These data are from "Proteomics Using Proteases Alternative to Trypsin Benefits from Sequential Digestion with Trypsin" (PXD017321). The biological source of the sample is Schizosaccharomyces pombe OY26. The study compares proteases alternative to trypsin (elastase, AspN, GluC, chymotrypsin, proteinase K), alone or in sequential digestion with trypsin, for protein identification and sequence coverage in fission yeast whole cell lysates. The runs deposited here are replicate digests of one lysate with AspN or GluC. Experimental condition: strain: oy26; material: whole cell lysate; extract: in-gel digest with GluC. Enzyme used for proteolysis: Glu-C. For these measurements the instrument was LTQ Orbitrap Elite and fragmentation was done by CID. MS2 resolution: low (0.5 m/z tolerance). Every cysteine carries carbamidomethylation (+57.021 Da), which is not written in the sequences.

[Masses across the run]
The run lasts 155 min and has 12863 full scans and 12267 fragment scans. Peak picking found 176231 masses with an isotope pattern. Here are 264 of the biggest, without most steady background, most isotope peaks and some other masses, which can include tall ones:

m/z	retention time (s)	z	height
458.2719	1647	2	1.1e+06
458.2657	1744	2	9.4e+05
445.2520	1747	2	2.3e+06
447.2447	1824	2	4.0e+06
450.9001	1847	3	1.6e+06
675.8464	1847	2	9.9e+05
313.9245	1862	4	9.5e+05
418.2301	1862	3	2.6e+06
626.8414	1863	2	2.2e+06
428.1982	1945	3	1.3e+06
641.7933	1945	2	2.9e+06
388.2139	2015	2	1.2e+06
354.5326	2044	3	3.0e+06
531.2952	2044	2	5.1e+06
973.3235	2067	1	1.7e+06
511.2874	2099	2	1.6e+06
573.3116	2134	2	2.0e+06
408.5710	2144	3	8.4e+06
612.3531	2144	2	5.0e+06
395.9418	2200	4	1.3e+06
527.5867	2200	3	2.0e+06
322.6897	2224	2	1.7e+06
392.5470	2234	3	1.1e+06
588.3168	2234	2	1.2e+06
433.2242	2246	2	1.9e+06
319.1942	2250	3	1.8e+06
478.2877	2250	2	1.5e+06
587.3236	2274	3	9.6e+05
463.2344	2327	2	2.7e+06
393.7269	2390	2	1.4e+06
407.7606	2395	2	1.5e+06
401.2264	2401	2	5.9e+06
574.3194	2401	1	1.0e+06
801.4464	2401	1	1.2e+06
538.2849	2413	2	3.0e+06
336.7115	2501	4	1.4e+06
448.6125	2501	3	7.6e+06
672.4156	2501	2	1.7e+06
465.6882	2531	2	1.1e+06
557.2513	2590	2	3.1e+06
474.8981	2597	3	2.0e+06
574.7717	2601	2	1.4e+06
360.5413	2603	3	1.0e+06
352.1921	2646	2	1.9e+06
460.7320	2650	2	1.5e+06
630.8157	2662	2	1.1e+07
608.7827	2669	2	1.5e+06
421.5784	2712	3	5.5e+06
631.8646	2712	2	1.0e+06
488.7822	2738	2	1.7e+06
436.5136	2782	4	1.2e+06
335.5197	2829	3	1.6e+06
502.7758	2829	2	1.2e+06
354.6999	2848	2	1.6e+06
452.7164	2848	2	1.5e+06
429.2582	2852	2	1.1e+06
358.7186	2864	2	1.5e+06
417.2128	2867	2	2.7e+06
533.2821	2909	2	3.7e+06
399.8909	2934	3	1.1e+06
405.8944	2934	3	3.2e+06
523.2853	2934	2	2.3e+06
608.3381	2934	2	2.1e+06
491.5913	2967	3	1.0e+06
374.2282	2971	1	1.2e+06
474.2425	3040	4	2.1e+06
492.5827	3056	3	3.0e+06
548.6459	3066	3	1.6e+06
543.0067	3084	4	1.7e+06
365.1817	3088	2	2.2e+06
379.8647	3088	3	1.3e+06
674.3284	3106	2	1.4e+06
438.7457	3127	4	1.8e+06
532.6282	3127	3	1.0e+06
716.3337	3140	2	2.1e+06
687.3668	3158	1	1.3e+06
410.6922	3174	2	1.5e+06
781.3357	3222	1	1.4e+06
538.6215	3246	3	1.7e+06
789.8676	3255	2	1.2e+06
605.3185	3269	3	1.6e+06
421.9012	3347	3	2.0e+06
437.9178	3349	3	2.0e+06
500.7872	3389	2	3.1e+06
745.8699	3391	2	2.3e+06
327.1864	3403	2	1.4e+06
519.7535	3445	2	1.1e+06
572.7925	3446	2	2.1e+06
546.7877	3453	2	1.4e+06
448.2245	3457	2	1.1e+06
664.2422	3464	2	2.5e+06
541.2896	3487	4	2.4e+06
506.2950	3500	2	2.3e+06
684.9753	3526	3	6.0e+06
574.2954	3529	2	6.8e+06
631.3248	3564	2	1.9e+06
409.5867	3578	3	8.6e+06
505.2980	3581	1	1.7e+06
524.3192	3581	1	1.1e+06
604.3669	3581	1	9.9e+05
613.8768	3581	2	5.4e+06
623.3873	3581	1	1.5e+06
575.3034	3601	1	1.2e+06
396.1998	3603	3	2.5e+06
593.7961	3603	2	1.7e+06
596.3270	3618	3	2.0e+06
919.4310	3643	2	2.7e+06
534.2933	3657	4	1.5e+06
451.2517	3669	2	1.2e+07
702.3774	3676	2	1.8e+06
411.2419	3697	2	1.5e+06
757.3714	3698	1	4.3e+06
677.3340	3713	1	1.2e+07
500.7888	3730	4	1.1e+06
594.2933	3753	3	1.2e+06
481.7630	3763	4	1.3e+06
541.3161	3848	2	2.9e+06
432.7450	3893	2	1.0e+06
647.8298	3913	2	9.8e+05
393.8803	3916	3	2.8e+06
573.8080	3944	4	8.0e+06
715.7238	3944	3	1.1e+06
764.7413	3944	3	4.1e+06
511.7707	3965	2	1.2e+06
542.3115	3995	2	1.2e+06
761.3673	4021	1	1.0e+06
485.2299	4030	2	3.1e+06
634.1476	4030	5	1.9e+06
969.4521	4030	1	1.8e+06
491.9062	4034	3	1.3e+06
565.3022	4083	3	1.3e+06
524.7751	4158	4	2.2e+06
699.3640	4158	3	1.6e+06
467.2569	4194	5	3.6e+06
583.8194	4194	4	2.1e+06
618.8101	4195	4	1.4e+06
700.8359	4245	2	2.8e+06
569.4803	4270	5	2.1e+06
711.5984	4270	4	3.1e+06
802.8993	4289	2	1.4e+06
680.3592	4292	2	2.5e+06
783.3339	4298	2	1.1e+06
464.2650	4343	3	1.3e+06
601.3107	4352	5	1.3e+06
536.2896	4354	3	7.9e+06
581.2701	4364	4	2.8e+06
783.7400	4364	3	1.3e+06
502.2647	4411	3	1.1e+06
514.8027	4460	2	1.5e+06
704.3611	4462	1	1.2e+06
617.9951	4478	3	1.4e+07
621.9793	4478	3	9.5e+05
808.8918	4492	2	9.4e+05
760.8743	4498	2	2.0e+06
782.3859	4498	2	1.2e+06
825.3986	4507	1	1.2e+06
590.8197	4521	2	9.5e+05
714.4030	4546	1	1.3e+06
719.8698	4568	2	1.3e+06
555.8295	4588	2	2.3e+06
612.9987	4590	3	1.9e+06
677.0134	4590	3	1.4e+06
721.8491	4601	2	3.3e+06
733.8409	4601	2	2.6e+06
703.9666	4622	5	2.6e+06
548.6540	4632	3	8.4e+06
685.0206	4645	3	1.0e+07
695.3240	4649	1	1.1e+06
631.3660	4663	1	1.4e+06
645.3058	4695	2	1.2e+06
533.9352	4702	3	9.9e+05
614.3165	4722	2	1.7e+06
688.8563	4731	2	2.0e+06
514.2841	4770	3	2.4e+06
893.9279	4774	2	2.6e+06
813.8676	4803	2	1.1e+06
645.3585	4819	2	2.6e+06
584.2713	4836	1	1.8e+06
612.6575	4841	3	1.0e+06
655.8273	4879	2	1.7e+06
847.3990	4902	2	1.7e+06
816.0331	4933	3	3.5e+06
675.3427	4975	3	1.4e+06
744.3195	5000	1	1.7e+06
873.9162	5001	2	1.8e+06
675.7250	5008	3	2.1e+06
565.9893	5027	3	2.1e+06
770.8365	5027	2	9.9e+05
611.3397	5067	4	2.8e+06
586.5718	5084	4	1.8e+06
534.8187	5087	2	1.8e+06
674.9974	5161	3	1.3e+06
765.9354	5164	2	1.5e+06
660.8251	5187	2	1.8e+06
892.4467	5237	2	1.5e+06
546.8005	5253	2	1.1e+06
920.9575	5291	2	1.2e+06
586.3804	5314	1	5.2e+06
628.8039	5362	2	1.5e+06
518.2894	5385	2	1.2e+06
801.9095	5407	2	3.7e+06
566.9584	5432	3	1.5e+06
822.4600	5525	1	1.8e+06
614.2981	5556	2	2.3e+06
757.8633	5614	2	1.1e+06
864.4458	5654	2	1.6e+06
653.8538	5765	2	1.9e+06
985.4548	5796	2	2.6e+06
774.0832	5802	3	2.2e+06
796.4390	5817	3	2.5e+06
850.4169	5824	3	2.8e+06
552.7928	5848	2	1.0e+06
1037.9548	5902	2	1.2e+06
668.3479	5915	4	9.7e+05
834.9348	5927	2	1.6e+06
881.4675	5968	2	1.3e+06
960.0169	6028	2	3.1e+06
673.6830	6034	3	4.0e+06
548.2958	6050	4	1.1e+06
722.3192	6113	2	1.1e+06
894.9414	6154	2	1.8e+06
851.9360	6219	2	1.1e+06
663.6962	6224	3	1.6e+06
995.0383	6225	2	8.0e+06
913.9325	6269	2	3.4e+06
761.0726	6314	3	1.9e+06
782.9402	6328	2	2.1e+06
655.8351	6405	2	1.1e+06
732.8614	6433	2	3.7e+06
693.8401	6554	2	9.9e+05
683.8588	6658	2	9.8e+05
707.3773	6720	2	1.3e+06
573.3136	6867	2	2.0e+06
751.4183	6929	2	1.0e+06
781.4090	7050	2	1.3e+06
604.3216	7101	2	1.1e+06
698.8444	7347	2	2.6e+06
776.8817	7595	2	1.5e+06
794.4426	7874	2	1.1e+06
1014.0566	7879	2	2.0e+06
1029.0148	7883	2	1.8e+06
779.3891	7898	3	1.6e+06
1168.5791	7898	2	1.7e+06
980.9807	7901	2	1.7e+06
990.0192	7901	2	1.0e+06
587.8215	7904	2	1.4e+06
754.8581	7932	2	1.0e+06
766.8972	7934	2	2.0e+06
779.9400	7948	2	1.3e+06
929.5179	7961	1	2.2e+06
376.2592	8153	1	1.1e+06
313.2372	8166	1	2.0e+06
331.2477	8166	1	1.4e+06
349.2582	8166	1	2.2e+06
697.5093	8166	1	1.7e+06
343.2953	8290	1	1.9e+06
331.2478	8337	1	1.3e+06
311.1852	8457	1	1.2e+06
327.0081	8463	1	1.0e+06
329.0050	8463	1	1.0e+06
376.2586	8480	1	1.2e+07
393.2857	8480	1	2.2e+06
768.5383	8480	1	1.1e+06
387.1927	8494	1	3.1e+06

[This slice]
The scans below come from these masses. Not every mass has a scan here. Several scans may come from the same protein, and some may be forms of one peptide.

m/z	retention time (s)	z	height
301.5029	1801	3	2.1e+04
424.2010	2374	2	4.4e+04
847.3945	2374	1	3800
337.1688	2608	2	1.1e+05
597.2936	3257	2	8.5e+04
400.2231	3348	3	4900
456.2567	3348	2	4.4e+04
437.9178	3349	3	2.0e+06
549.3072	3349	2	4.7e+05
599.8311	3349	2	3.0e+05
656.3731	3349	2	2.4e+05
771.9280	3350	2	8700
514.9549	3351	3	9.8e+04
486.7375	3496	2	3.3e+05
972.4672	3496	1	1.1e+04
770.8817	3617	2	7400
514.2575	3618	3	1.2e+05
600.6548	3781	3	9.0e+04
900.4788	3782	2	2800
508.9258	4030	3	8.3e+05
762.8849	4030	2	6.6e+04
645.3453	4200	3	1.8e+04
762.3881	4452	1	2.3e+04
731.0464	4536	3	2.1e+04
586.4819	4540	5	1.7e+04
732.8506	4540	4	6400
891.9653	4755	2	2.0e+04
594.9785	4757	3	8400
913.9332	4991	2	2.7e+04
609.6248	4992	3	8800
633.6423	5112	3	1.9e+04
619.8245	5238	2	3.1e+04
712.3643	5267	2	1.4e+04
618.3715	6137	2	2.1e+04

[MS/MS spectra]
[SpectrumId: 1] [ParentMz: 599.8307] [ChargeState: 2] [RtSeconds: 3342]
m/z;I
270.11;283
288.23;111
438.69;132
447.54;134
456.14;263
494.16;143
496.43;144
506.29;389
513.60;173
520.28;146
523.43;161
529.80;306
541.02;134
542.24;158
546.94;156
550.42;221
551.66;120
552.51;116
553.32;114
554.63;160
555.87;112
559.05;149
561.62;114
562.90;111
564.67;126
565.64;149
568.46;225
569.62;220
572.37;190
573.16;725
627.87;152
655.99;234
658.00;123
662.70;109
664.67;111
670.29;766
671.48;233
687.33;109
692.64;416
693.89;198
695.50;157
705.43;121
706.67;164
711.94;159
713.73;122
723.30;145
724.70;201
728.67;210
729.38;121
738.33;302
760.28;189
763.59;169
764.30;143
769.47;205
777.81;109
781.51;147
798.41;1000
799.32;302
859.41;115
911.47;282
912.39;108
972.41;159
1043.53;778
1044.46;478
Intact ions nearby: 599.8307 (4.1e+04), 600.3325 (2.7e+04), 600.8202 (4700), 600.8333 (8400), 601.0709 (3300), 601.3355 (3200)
Sequence: TSVIQSSRLAH
Certainty: confident
From: Large ribosomal subunit protein eL36A (rpl3601, Q92365) (or a close relative)
Interpreted peaks: y7 798.41, b10 1043.53, y6 670.29, b10 13C 1044.46, y9++ 506.29, y7 13C 799.32, b3-H2O 270.11, y8 911.47, y6 13C 671.48, b8 859.41, b3 288.23, y8 13C 912.39

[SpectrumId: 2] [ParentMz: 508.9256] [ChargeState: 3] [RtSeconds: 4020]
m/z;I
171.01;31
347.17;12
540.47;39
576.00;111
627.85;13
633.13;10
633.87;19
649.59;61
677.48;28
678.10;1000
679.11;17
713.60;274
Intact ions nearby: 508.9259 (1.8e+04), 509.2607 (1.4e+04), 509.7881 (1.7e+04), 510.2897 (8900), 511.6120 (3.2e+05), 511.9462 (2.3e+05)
Sequence: VAGFAPYERRVME
Certainty: fairly confident
From: Large ribosomal subunit protein eL36A (rpl3601, Q92365) (or a close relative)
Interpreted peaks: y11++ 678.10, y12++ 713.60, y9++ 576.00, y10++ 649.59, y8++ 540.47, b2 171.01

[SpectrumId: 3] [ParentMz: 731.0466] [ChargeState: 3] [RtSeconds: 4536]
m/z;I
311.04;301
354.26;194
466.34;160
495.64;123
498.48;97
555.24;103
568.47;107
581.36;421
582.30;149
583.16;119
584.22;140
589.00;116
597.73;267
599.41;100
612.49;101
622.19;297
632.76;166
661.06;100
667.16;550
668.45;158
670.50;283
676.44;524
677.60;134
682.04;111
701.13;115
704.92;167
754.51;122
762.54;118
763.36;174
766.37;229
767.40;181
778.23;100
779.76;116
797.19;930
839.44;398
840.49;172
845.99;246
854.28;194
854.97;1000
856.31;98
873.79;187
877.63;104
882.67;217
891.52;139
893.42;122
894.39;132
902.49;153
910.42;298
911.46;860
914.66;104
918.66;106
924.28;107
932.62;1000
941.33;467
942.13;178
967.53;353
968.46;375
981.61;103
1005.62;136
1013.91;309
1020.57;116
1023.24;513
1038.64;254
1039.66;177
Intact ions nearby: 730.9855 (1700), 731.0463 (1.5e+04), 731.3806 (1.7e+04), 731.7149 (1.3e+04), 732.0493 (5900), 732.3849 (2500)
Sequence: QELLDGQKLQGAATAKEVYE
Certainty: confident
From: Glycerol-3-phosphate dehydrogenase [NAD(+)] 2 (gpd2, Q09845)
Interpreted peaks: y15++ 797.19, y17++ 911.46, y5 667.16, b18++ 941.33, b5-H2O 581.36, y7 839.44, y18++ 967.53, y2 311.04, y8 910.42, y10 1038.64, b7-H2O 766.37, y10 13C 1039.66, y7 13C 840.49, b4-H2O 466.34, b5-H2O 13C 582.30, b17++ 891.52, b8-H2O 894.39, y8-NH3 893.42, y9 981.61, b5 599.41

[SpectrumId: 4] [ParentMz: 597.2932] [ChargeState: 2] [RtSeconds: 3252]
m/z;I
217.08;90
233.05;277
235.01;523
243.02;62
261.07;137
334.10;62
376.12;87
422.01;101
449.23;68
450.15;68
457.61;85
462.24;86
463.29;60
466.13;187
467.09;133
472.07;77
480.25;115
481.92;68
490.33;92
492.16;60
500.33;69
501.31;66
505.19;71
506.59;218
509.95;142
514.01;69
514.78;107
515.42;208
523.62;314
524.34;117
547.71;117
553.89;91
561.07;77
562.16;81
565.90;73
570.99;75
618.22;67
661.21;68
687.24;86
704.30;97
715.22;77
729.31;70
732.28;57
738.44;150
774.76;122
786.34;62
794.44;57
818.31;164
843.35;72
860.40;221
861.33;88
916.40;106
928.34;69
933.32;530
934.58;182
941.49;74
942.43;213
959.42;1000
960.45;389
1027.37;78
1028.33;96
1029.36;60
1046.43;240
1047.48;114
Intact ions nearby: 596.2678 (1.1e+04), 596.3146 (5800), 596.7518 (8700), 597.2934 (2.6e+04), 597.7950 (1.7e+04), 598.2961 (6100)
Sequence: FLDNQNKVSE
Certainty: confident
From: Glycerol-3-phosphate dehydrogenase [NAD(+)] 2 (gpd2, Q09845)
Interpreted peaks: b8 959.42, y8 933.32, y2 235.01, b8 13C 960.45, y9++ or b9++ 523.62, a2 233.05, y9 or b9 1046.43, b7 860.40, b8-NH3 942.43, y7 818.31, b2 261.07, b8++ 480.25, y6 704.30, y2-H2O 217.08, b7 13C 861.33, b3 376.12, y6-NH3 687.24, y4 462.24, b4-H2O 472.07, b6-NH3 715.22, b8-H2O 941.49, b7-NH3 843.35, b5 618.22, y3 334.10, b2-H2O 243.02, b6 732.28

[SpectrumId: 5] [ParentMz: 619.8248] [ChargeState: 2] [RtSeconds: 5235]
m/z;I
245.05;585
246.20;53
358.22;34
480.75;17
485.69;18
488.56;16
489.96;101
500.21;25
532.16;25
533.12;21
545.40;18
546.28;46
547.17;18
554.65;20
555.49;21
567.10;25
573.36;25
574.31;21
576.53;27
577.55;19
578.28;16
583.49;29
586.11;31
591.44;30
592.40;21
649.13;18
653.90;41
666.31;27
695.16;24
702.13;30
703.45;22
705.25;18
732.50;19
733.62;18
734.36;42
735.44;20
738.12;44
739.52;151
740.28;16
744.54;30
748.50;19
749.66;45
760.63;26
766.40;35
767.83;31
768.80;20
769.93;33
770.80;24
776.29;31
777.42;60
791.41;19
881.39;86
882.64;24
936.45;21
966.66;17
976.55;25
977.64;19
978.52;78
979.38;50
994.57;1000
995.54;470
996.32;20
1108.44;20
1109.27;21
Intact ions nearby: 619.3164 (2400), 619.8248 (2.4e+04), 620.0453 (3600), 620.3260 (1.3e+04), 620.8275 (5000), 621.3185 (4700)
Sequence: IFPHGTIDIPE
Certainty: confident
From: Uncharacterized protein C19D5.02c (SPAC19D5.02c, Q1K9B6)
Interpreted peaks: b9 994.57, y2 245.05, b9 13C 995.54, y9++ 489.96, y8 or b8 881.39, y9 978.52, y9 13C 979.38, b7 766.40, b9-H2O 976.55, b9-H2O 13C 977.64

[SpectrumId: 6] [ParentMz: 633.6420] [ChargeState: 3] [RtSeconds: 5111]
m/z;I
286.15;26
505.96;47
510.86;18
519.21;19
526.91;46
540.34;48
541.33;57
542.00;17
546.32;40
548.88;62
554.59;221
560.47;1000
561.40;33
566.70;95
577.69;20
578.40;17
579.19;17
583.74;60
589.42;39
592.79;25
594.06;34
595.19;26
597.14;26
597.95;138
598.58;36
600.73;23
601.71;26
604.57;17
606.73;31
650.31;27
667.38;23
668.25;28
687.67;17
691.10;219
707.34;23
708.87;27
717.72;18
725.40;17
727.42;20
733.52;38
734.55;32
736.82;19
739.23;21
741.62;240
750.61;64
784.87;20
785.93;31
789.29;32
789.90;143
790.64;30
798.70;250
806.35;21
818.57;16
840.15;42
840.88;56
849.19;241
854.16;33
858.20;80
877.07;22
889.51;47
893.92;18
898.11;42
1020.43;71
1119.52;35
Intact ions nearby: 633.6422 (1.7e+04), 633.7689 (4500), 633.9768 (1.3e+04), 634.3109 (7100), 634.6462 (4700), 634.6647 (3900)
Sequence: DSTNTWLAGASKYKIDE
Certainty: confident
From: Uncharacterized protein C19D5.02c (SPAC19D5.02c, Q1K9B6)
Interpreted peaks: y15-H2O+++ 560.47, y14++ 798.70, y15++ 849.19, y13++ 741.62, y12++ 691.10, y14-NH3++ or y14-H2O++ 789.90, y11++ 597.95, y15+++ 566.70, y10++ 541.33, b8 889.51, y9++ 505.96, y5-NH3 650.31, b3-H2O 286.15, y5 667.38

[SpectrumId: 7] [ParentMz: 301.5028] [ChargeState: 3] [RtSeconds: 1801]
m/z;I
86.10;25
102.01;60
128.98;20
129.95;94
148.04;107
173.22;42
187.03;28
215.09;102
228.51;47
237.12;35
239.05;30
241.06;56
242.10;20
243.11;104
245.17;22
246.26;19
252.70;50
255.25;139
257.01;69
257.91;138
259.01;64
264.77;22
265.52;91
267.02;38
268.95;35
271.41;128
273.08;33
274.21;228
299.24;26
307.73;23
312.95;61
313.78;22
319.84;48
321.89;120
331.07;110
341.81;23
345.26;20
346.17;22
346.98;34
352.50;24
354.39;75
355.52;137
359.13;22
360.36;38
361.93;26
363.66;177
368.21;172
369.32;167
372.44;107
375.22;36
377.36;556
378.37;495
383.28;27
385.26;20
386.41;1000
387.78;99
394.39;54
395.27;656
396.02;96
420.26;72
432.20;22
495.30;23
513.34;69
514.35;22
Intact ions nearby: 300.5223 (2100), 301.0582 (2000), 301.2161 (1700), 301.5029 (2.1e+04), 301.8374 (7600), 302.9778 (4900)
Sequence: KKQQELE
Certainty: tentative
Also possible: KKKSADPE [tentative]
From: Stress response protein nst1 (nst1, Q09863), if the peptide is right
Interpreted peaks (first sequence): b3-NH3 368.21, b5++ 321.89, y1 148.04, y2-H2O 243.11, b5+++ 215.09, y6++ 387.78, b4 513.34, immonium L/I 86.10, b4 13C 514.35, b3 385.26

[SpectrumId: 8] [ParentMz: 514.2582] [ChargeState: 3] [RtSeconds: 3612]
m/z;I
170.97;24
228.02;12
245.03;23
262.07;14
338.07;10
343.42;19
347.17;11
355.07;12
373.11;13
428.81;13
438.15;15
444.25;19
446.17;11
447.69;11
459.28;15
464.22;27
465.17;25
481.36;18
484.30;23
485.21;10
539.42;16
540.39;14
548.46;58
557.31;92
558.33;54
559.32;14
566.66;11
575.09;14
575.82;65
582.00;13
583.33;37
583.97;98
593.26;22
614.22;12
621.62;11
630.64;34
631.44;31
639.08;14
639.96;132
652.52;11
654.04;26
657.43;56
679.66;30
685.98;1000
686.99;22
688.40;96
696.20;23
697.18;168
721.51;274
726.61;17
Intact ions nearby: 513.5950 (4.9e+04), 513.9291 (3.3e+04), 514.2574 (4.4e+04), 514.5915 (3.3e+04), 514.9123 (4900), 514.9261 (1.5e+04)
Relative to scan 2, this peptide measures about 16.00 Da heavier. Recurring here: scan 2's b2. Moved by the same mass, divided by the ion's charge: that scan's y8++ to 548.46, y9++ to 583.97, y10++ to 657.43, y11++ to 685.98, y12++ to 721.51.
Sequence: VAGFAPYERRVM[+15.9949]E
Certainty: confident
From: Large ribosomal subunit protein eL36A (rpl3601, Q92365) (or a close relative)
Interpreted peaks: y11++ 685.98, y12++ 721.51, b12++ 697.18, y9++ 583.97, y8++ 548.46, y10++ 657.43, b2 170.97

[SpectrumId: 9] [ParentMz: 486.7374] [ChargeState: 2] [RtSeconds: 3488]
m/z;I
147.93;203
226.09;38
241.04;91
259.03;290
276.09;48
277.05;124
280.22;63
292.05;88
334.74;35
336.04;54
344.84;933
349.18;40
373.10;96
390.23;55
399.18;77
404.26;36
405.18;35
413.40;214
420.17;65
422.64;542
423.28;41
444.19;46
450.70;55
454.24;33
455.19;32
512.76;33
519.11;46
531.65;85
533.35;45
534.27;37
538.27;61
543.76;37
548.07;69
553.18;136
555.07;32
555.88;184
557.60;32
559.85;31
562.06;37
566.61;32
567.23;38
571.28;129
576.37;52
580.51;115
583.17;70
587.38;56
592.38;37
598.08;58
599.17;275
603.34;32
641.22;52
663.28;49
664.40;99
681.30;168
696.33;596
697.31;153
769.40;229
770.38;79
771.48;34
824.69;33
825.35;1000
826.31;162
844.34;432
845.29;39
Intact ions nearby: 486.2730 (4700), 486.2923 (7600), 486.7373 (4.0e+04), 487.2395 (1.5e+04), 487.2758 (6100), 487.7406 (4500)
Sequence: GAYKYLEE
Certainty: confident
From: Large ribosomal subunit protein eL15A (rpl15, O74895) (or a close relative)
Interpreted peaks: b7 825.35, b6 696.33, y6++ 422.64, y6 844.34, y2-H2O 259.03, y1 147.93, y5 681.30, b6 13C 697.31, y4 553.18, y2 277.05, y3-NH3 373.10, b3 292.05, b5 583.17, b4 420.17, y3 390.23, y5-H2O 663.28, y6 13C 845.29

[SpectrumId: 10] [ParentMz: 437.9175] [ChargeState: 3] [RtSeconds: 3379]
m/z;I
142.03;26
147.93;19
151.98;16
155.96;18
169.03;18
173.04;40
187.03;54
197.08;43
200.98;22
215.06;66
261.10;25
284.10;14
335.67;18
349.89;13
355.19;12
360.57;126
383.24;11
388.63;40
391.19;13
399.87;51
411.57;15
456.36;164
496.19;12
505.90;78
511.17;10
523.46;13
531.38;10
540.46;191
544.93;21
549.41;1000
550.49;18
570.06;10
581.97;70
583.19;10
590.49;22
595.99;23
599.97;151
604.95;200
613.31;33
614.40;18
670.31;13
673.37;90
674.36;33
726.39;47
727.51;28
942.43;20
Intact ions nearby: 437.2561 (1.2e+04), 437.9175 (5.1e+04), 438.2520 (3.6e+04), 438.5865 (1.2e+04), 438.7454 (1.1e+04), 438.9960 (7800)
Sequence: LTSVIQSSRLAH
Certainty: confident
From: Large ribosomal subunit protein eL36A (rpl3601, Q92365) (or a close relative)
Interpreted peaks: y10++ 549.41, y10-H2O++ 540.46, y8++ 456.36, y11++ 599.97, y10-H2O+++ 360.57, y9++ 505.90, b2 215.06, a2 187.03, b2-H2O 197.08

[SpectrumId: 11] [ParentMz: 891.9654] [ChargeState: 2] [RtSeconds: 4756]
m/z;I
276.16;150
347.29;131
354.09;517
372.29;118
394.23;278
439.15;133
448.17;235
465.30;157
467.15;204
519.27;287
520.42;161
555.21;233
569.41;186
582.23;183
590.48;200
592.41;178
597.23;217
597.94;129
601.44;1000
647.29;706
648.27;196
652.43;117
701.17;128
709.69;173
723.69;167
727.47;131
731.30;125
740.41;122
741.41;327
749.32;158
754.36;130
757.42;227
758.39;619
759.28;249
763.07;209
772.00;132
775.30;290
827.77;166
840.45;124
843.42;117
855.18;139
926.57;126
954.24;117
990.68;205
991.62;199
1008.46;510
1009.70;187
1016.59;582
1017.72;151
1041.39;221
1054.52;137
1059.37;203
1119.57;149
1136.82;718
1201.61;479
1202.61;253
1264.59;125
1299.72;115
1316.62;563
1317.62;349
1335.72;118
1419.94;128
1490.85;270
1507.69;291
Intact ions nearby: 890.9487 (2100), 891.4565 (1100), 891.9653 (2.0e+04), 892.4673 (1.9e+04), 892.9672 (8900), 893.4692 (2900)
Sequence: [-17.0265]-QELLDGQKLQGAATAKE
Certainty: confident
From: Glycerol-3-phosphate dehydrogenase [NAD(+)] 2 (gpd2, Q09845)
Interpreted peaks: y12++ 601.44, y7 647.29, y10 1016.59, y13 1316.62, b3 354.09, b9 1008.46, y12 1201.61, y13 13C 1317.62, b15 1507.69, y8 775.30, y5 519.27, y12 13C 1202.61, y4 448.17, b11++ 597.23, b4 467.15, y7 13C 648.27, b5 582.23, b7-H2O 749.32, y10 13C 1017.72, y2 276.16, b10-NH3 1119.57, a4 439.15, y15++ 772.00, b15++ 754.36, b12 1264.59, b13 1335.72

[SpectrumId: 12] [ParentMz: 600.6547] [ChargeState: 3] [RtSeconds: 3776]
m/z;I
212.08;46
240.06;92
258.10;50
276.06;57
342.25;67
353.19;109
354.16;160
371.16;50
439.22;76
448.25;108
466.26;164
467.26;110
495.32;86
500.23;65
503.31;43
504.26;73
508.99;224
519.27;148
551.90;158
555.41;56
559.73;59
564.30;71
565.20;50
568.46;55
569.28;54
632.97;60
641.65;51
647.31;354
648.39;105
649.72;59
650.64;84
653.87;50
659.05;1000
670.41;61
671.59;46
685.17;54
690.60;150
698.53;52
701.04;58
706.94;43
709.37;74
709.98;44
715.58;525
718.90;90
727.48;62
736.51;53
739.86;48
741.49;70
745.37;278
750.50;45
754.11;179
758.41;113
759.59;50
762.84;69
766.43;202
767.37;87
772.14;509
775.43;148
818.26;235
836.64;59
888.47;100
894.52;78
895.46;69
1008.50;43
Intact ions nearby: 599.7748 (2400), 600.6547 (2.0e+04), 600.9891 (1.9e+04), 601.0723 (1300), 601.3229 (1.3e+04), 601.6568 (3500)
Compared with scan 11, the neutral mass is about 17.03 Da heavier. Recurring here: scan 11's y2, y4, y5, y7, y8 and y15++. Shifted by that mass: that scan's b3 to 371.16.
Sequence: QELLDGQKLQGAATAKE
Certainty: confident
From: Glycerol-3-phosphate dehydrogenase [NAD(+)] 2 (gpd2, Q09845)
Interpreted peaks: y13++ 659.05, y14++ 715.58, y15++ 772.14, y7 647.31, y10++ 508.99, b7-H2O 766.43, b15-H2O++ 754.11, b4-H2O 466.26, b3-NH3 354.16, y8 775.43, y5 519.27, y8-NH3 758.41, b3-H2O 353.19, y4 448.25, y7 13C 648.39, y9 888.47, b2-H2O 240.06, b14++ 727.48, y16++ 836.64, y2 276.06, y8-NH3 13C 759.59, b3 371.16, b9-NH3 1008.50

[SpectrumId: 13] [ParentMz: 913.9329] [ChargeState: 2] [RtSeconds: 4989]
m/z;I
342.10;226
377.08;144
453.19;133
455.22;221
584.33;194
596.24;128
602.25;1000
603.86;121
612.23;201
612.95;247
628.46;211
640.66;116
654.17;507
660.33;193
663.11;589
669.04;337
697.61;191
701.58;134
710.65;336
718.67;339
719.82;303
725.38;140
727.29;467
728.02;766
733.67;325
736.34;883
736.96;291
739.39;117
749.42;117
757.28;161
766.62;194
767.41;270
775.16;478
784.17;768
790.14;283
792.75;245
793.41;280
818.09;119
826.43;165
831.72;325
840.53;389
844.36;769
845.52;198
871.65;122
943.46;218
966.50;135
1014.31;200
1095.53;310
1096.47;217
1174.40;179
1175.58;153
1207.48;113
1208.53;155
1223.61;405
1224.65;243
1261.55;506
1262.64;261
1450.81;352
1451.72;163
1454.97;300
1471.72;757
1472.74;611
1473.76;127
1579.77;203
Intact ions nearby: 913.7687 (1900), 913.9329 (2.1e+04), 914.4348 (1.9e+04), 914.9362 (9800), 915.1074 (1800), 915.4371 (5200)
Sequence: LEIPISCAVSHNEQTE
Certainty: confident
From: Uncharacterized protein C19D5.02c (SPAC19D5.02c, Q1K9B6)
Interpreted peaks: y13++ 736.34, y7 844.36, y13 1471.72, y13 13C 1472.74, y11 1261.55, b15++ 840.53, b13 1450.81, b14++ 790.14, y11 13C 1262.64, y8 943.46, y9 1014.31, y7 13C 845.52, y10 1174.40, y7-H2O 826.43, b13 13C 1451.72, y6 757.28, y10 13C 1175.58, y3 377.08, b4 453.19, y6-H2O 739.39, b11 1207.48

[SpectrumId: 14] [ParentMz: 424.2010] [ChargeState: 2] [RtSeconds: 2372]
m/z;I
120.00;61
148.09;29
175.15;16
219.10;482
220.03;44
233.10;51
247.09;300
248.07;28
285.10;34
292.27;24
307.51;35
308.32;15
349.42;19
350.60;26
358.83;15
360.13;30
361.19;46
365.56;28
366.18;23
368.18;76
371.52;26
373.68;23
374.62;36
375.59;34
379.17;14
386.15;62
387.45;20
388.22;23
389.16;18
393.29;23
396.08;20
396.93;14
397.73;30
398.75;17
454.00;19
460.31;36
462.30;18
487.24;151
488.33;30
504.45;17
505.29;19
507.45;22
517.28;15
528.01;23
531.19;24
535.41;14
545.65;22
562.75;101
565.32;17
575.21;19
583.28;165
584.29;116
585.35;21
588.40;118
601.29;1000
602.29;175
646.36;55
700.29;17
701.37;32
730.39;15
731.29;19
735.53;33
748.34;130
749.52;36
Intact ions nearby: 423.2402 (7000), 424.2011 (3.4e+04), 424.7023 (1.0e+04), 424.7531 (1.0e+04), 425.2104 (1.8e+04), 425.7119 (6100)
Sequence: VFNTTHE
Certainty: confident
From: Glycerol-3-phosphate dehydrogenase [NAD(+)] 2 (gpd2, Q09845)
Interpreted peaks: y5 601.29, a2 219.10, b2 247.09, y5 13C 602.29, y5-H2O 583.28, y4 487.24, y6 748.34, y3-H2O 368.18, y3 386.15, immonium F 120.00, b3 361.19, y6++ 374.62, y6 13C 749.52, y2 285.10, y4 13C 488.33, y1 148.09

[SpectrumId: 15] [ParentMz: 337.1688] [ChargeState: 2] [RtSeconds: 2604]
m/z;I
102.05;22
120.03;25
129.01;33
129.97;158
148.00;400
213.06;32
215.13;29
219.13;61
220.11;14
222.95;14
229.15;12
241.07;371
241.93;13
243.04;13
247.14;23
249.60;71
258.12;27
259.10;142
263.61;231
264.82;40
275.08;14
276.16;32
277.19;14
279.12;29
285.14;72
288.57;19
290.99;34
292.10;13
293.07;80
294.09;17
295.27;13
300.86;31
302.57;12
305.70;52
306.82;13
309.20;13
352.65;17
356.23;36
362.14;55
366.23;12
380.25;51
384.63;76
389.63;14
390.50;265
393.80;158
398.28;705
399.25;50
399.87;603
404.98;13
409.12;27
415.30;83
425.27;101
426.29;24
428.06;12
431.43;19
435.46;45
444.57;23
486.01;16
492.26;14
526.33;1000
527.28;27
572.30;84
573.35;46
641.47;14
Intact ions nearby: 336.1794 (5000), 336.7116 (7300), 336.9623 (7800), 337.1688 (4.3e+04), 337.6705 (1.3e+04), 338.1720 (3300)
Sequence: not identified

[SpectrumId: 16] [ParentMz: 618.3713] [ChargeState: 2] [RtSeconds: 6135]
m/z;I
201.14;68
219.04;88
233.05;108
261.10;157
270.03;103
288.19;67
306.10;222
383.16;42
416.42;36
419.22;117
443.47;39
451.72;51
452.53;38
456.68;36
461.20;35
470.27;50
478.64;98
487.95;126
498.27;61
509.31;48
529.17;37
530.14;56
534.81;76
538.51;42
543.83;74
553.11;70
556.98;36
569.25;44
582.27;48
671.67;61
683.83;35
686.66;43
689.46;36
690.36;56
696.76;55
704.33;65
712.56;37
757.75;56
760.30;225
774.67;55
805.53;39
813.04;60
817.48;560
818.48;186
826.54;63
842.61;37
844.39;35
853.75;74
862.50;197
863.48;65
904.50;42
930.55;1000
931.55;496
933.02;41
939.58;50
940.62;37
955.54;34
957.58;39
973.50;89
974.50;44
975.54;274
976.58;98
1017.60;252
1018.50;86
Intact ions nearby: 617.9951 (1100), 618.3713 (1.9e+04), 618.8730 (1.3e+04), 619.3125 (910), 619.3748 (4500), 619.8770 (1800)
Sequence: LFISRSIISSL
Certainty: confident
From: ATP synthase protein 8 (atp8, P21536)
Interpreted peaks: b8 930.55, b7 817.48, b8 13C 931.55, y9 975.54, b9 1017.60, y3 306.10, y8 862.50, b7 13C 818.48, b2 261.10, y4 419.22, a2 233.05, y9 13C 976.58, y2 219.04, b9 13C 1018.50, y2-H2O 201.14, y3-H2O 288.19, b6 704.33, y8 13C 863.48, y9-H2O 957.58, b4 461.20, y8-H2O 844.39

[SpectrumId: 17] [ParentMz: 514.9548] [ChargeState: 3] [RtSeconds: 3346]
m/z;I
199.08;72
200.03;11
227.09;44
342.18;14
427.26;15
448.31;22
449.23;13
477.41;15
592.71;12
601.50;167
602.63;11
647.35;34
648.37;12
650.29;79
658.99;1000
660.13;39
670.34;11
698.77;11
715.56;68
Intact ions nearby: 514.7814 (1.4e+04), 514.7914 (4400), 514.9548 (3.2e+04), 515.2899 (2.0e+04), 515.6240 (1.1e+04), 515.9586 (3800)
Against scan 12, the neutral mass is about 257.10 Da lighter. Recurring here: scan 12's y4, y7, y13++ and y14++.
Sequence: LLDGQKLQGAATAKE
Certainty: confident
From: Glycerol-3-phosphate dehydrogenase [NAD(+)] 2 (gpd2, Q09845)
Interpreted peaks: y13++ 658.99, y12++ 601.50, a2 199.08, y14++ 715.56, b2 227.09, y7 647.35, y4 448.31, y7 13C 648.37

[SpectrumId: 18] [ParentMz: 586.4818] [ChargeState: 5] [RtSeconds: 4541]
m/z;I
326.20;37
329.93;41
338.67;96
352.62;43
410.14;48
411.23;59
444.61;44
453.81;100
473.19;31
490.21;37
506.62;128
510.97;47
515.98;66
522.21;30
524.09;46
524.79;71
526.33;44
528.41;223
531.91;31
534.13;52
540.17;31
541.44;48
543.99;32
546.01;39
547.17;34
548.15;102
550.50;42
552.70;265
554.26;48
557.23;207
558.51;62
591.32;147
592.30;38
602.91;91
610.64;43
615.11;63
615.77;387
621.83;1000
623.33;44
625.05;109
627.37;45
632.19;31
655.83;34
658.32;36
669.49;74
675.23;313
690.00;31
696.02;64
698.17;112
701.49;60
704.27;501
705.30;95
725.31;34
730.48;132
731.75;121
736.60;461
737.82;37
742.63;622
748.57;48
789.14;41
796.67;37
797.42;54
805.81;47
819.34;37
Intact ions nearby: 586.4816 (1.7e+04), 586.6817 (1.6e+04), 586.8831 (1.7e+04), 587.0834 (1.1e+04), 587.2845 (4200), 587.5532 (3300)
Sequence: ARFDTIDSCGTGAWHVGNRPDPRTLE
Certainty: confident
From: Low molecular weight phosphotyrosine protein phosphatase (stp1, P41893)
Interpreted peaks: y17+++ 621.83, y20+++ 742.63, b6 or y19+++ 704.27, y18+++ 675.23, b5 591.32, y6 730.48, b8++ 453.81, y16+++ 602.91, b5 13C 592.30, b4 490.21, b7 819.34

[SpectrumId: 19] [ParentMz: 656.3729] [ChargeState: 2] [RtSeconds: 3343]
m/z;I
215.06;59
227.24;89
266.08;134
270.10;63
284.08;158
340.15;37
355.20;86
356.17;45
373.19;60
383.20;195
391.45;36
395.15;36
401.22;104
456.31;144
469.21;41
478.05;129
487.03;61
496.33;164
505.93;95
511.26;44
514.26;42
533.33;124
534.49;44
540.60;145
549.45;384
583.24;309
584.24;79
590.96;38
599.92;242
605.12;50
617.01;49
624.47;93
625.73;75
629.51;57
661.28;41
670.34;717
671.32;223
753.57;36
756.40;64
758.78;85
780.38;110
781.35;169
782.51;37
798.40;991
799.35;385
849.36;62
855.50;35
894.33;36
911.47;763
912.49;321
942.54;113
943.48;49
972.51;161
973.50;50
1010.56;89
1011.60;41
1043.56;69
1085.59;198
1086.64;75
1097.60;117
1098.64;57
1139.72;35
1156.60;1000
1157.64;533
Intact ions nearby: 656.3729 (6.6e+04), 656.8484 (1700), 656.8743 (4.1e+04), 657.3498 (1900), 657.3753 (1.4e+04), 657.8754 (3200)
Same neutral mass as scan 10, at another charge. Shared peaks include that scan's b2, y8++, y9++, y10++ and y11++.
Sequence: LTSVIQSSRLAH
Certainty: confident
From: Large ribosomal subunit protein eL36A (rpl3601, Q92365) (or a close relative)
Interpreted peaks: b11 1156.60, y7 798.40, y8 911.47, y6 670.34, b11 13C 1157.64, y7 13C 799.35, y10++ 549.45, y8 13C 912.49, y5 583.24, y11++ 599.92, y6 13C 671.32, b10 1085.59, b4-H2O 383.20, y7-NH3 781.35, b5-H2O or y4 496.33, b9 972.51, b3-H2O 284.08, y8++ 456.31, y10 1097.60, y7-H2O 780.38, b4 401.22, y9++ 505.93, y2 227.24, y9 1010.56, y5 13C 584.24, b10 13C 1086.64, a4 373.19, b2 215.06, y10 13C 1098.64, b9 13C 973.50, b5 514.26, y9 13C 1011.60, y3 340.15, y7-NH3 13C 782.51, b11-NH3 1139.72

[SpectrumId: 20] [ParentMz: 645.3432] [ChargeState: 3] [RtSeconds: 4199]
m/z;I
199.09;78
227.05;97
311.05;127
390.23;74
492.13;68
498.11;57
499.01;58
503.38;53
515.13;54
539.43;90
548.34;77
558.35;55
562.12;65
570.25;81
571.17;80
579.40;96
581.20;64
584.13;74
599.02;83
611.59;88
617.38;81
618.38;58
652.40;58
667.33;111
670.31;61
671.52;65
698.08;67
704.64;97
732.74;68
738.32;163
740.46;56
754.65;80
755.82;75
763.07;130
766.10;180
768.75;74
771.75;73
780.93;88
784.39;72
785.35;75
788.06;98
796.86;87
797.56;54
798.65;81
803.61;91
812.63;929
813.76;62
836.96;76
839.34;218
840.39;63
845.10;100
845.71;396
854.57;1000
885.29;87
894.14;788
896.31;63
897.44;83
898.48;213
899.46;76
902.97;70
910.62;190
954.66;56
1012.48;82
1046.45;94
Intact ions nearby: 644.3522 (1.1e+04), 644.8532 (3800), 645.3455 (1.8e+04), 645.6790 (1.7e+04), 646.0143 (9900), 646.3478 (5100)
Against scan 3, this peptide measures about 257.11 Da lighter. Shared peaks include scan 3's y2, y5, y7 and y15++. Shifted by that mass, divided by the ion's charge: scan 3's b17++ to 763.07 (b15++ here), b18++ to 812.63 (b16++ here).
Sequence: LLDGQKLQGAATAKEVYE
Certainty: confident
From: Glycerol-3-phosphate dehydrogenase [NAD(+)] 2 (gpd2, Q09845)
Interpreted peaks: y16++ 854.57, b16++ 812.63, b17++ 894.14, y7 839.34, y6 738.32, b15++ 763.07, y2 311.05, y5 667.33, y15-H2O++ 788.06, b2 227.05, y13++ 704.64, b16-H2O++ 803.61, b11-H2O++ 539.43, y15++ 796.86, b12++ 599.02, y16+++ 570.25, a2 199.09, b11++ 548.34, y7 13C 840.39, a7 740.46

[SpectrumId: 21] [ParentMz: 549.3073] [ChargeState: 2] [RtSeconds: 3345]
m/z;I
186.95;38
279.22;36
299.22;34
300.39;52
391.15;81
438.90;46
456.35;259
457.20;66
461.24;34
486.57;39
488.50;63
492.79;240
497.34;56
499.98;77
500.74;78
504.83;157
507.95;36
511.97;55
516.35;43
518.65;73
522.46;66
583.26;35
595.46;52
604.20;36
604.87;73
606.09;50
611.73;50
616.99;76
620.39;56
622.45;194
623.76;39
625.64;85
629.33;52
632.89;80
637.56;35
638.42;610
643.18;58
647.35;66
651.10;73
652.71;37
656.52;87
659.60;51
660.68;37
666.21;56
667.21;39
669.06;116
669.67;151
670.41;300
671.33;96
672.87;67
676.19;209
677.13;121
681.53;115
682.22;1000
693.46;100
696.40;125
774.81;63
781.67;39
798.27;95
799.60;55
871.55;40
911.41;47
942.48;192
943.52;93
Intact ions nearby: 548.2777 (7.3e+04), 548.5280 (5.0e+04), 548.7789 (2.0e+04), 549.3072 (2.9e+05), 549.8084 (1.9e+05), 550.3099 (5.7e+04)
Relative to scan 1, the neutral mass is about 101.05 Da lighter. The two peak together, so the shorter may have broken off the longer in the ion source. Recurring here: that scan's y6, y7 and y8. Moved by the same mass: scan 1's b3 to 186.95 (b2 here), b10 to 942.48 (b9 here).
Sequence: SVIQSSRLAH
Certainty: fairly confident
From: Large ribosomal subunit protein eL36A (rpl3601, Q92365) (or a close relative)
Interpreted peaks: y6 670.41, y8++ 456.35, b9 942.48, y6 13C 671.33, y7 798.27, b9 13C 943.52, y8 911.41, b8 871.55, b2 186.95, y5 583.26

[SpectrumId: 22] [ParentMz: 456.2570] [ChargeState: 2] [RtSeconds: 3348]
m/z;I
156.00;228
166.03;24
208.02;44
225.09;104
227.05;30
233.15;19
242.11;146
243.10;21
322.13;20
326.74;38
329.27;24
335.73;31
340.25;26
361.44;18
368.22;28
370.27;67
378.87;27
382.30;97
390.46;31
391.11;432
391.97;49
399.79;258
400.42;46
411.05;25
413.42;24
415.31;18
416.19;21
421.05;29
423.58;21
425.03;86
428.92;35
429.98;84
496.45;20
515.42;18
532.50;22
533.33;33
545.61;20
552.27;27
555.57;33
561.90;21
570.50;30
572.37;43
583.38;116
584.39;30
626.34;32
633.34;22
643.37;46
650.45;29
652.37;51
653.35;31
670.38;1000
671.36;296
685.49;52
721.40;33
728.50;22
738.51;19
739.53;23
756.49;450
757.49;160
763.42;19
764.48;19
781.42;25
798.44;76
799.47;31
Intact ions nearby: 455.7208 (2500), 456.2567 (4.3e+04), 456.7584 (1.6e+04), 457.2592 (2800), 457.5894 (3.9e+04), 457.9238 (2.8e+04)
Compared with scan 21, this peptide measures about 186.10 Da lighter. The two peak together, so the shorter may have broken off the longer in the ion source. Recurring here: that scan's y5, y6 and y7. Moved by the same mass: that scan's b8 to 685.49 (b6 here), b9 to 756.49 (b7 here).
Sequence: IQSSRLAH
Certainty: confident
From: Large ribosomal subunit protein eL36A (rpl3601, Q92365) (or a close relative)
Interpreted peaks: y6 670.38, b7 756.49, y6 13C 671.36, y7++ 399.79, y1 156.00, b7 13C 757.49, b2 242.11, y5 583.38, b2-NH3 225.09, y7 798.44, b6 685.49, y6-H2O 652.37, b5 572.37, y7 13C 799.47, y6++ 335.73, y5 13C 584.39, y2 227.05, y3 340.25, y7-NH3 781.42, b3 329.27, b7-NH3 739.53, a7 728.50, b4 416.19

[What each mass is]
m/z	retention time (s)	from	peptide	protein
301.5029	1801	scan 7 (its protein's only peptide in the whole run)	KKQQELE (only a guess)	nst1, if the peptide is right (rests on one peptide)
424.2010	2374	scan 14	VFNTTHE	gpd2
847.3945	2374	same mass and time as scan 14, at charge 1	VFNTTHE	gpd2
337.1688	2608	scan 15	not assigned	-
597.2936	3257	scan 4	FLDNQNKVSE	gpd2
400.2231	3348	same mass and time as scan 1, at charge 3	TSVIQSSRLAH	rpl3601 (or a close relative)
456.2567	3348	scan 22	IQSSRLAH	rpl3601 (or a close relative)
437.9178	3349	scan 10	LTSVIQSSRLAH	rpl3601 (or a close relative)
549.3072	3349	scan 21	SVIQSSRLAH	rpl3601 (or a close relative)
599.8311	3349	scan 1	TSVIQSSRLAH	rpl3601 (or a close relative)
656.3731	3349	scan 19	LTSVIQSSRLAH	rpl3601 (or a close relative)
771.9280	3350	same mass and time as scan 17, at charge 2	LLDGQKLQGAATAKE	gpd2
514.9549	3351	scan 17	LLDGQKLQGAATAKE	gpd2
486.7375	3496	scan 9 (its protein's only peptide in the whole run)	GAYKYLEE	rpl15 (or a close relative) (rests on one peptide)
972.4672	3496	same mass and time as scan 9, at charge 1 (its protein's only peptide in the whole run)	GAYKYLEE	rpl15 (or a close relative) (rests on one peptide)
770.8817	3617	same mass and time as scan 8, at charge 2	VAGFAPYERRVM[+15.9949]E	rpl3601 (or a close relative)
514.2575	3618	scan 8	VAGFAPYERRVM[+15.9949]E	rpl3601 (or a close relative)
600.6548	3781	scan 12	QELLDGQKLQGAATAKE	gpd2
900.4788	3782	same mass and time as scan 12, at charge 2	QELLDGQKLQGAATAKE	gpd2
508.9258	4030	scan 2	VAGFAPYERRVME	rpl3601 (or a close relative)
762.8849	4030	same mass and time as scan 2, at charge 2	VAGFAPYERRVME	rpl3601 (or a close relative)
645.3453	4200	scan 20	LLDGQKLQGAATAKEVYE	gpd2
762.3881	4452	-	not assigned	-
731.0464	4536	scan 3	QELLDGQKLQGAATAKEVYE	gpd2
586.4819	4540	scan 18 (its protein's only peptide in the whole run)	ARFDTIDSCGTGAWHVGNRPDPRTLE	stp1 (rests on one peptide)
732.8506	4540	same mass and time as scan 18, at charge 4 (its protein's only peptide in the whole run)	ARFDTIDSCGTGAWHVGNRPDPRTLE	stp1 (rests on one peptide)
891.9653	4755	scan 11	[-17.0265]-QELLDGQKLQGAATAKE	gpd2
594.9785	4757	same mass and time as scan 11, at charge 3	[-17.0265]-QELLDGQKLQGAATAKE	gpd2
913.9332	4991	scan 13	LEIPISCAVSHNEQTE	SPAC19D5.02c
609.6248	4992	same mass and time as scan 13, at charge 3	LEIPISCAVSHNEQTE	SPAC19D5.02c
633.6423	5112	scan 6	DSTNTWLAGASKYKIDE	SPAC19D5.02c
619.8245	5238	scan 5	IFPHGTIDIPE	SPAC19D5.02c
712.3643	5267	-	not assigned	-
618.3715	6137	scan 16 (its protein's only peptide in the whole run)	LFISRSIISSL	atp8 (rests on one peptide)

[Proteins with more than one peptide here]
- Scans 1, 2, 8, 10, 19, 21 and 22: 5 peptides of Large ribosomal subunit protein eL36A (rpl3601, Q92365). These scans cover residues 45-57 and 88-99 of its 99 residues. Each could also come from a close relative.
- Scans 3, 4, 11, 12, 14, 17 and 20: 6 peptides of Glycerol-3-phosphate dehydrogenase [NAD(+)] 2 (gpd2, Q09845). These scans cover residues 79-85 and 320-349 of its 373 residues.
- Scans 5, 6 and 13: 3 peptides of Uncharacterized protein C19D5.02c (SPAC19D5.02c, Q1K9B6). These scans cover residues 18-44 and 72-88 of its 223 residues.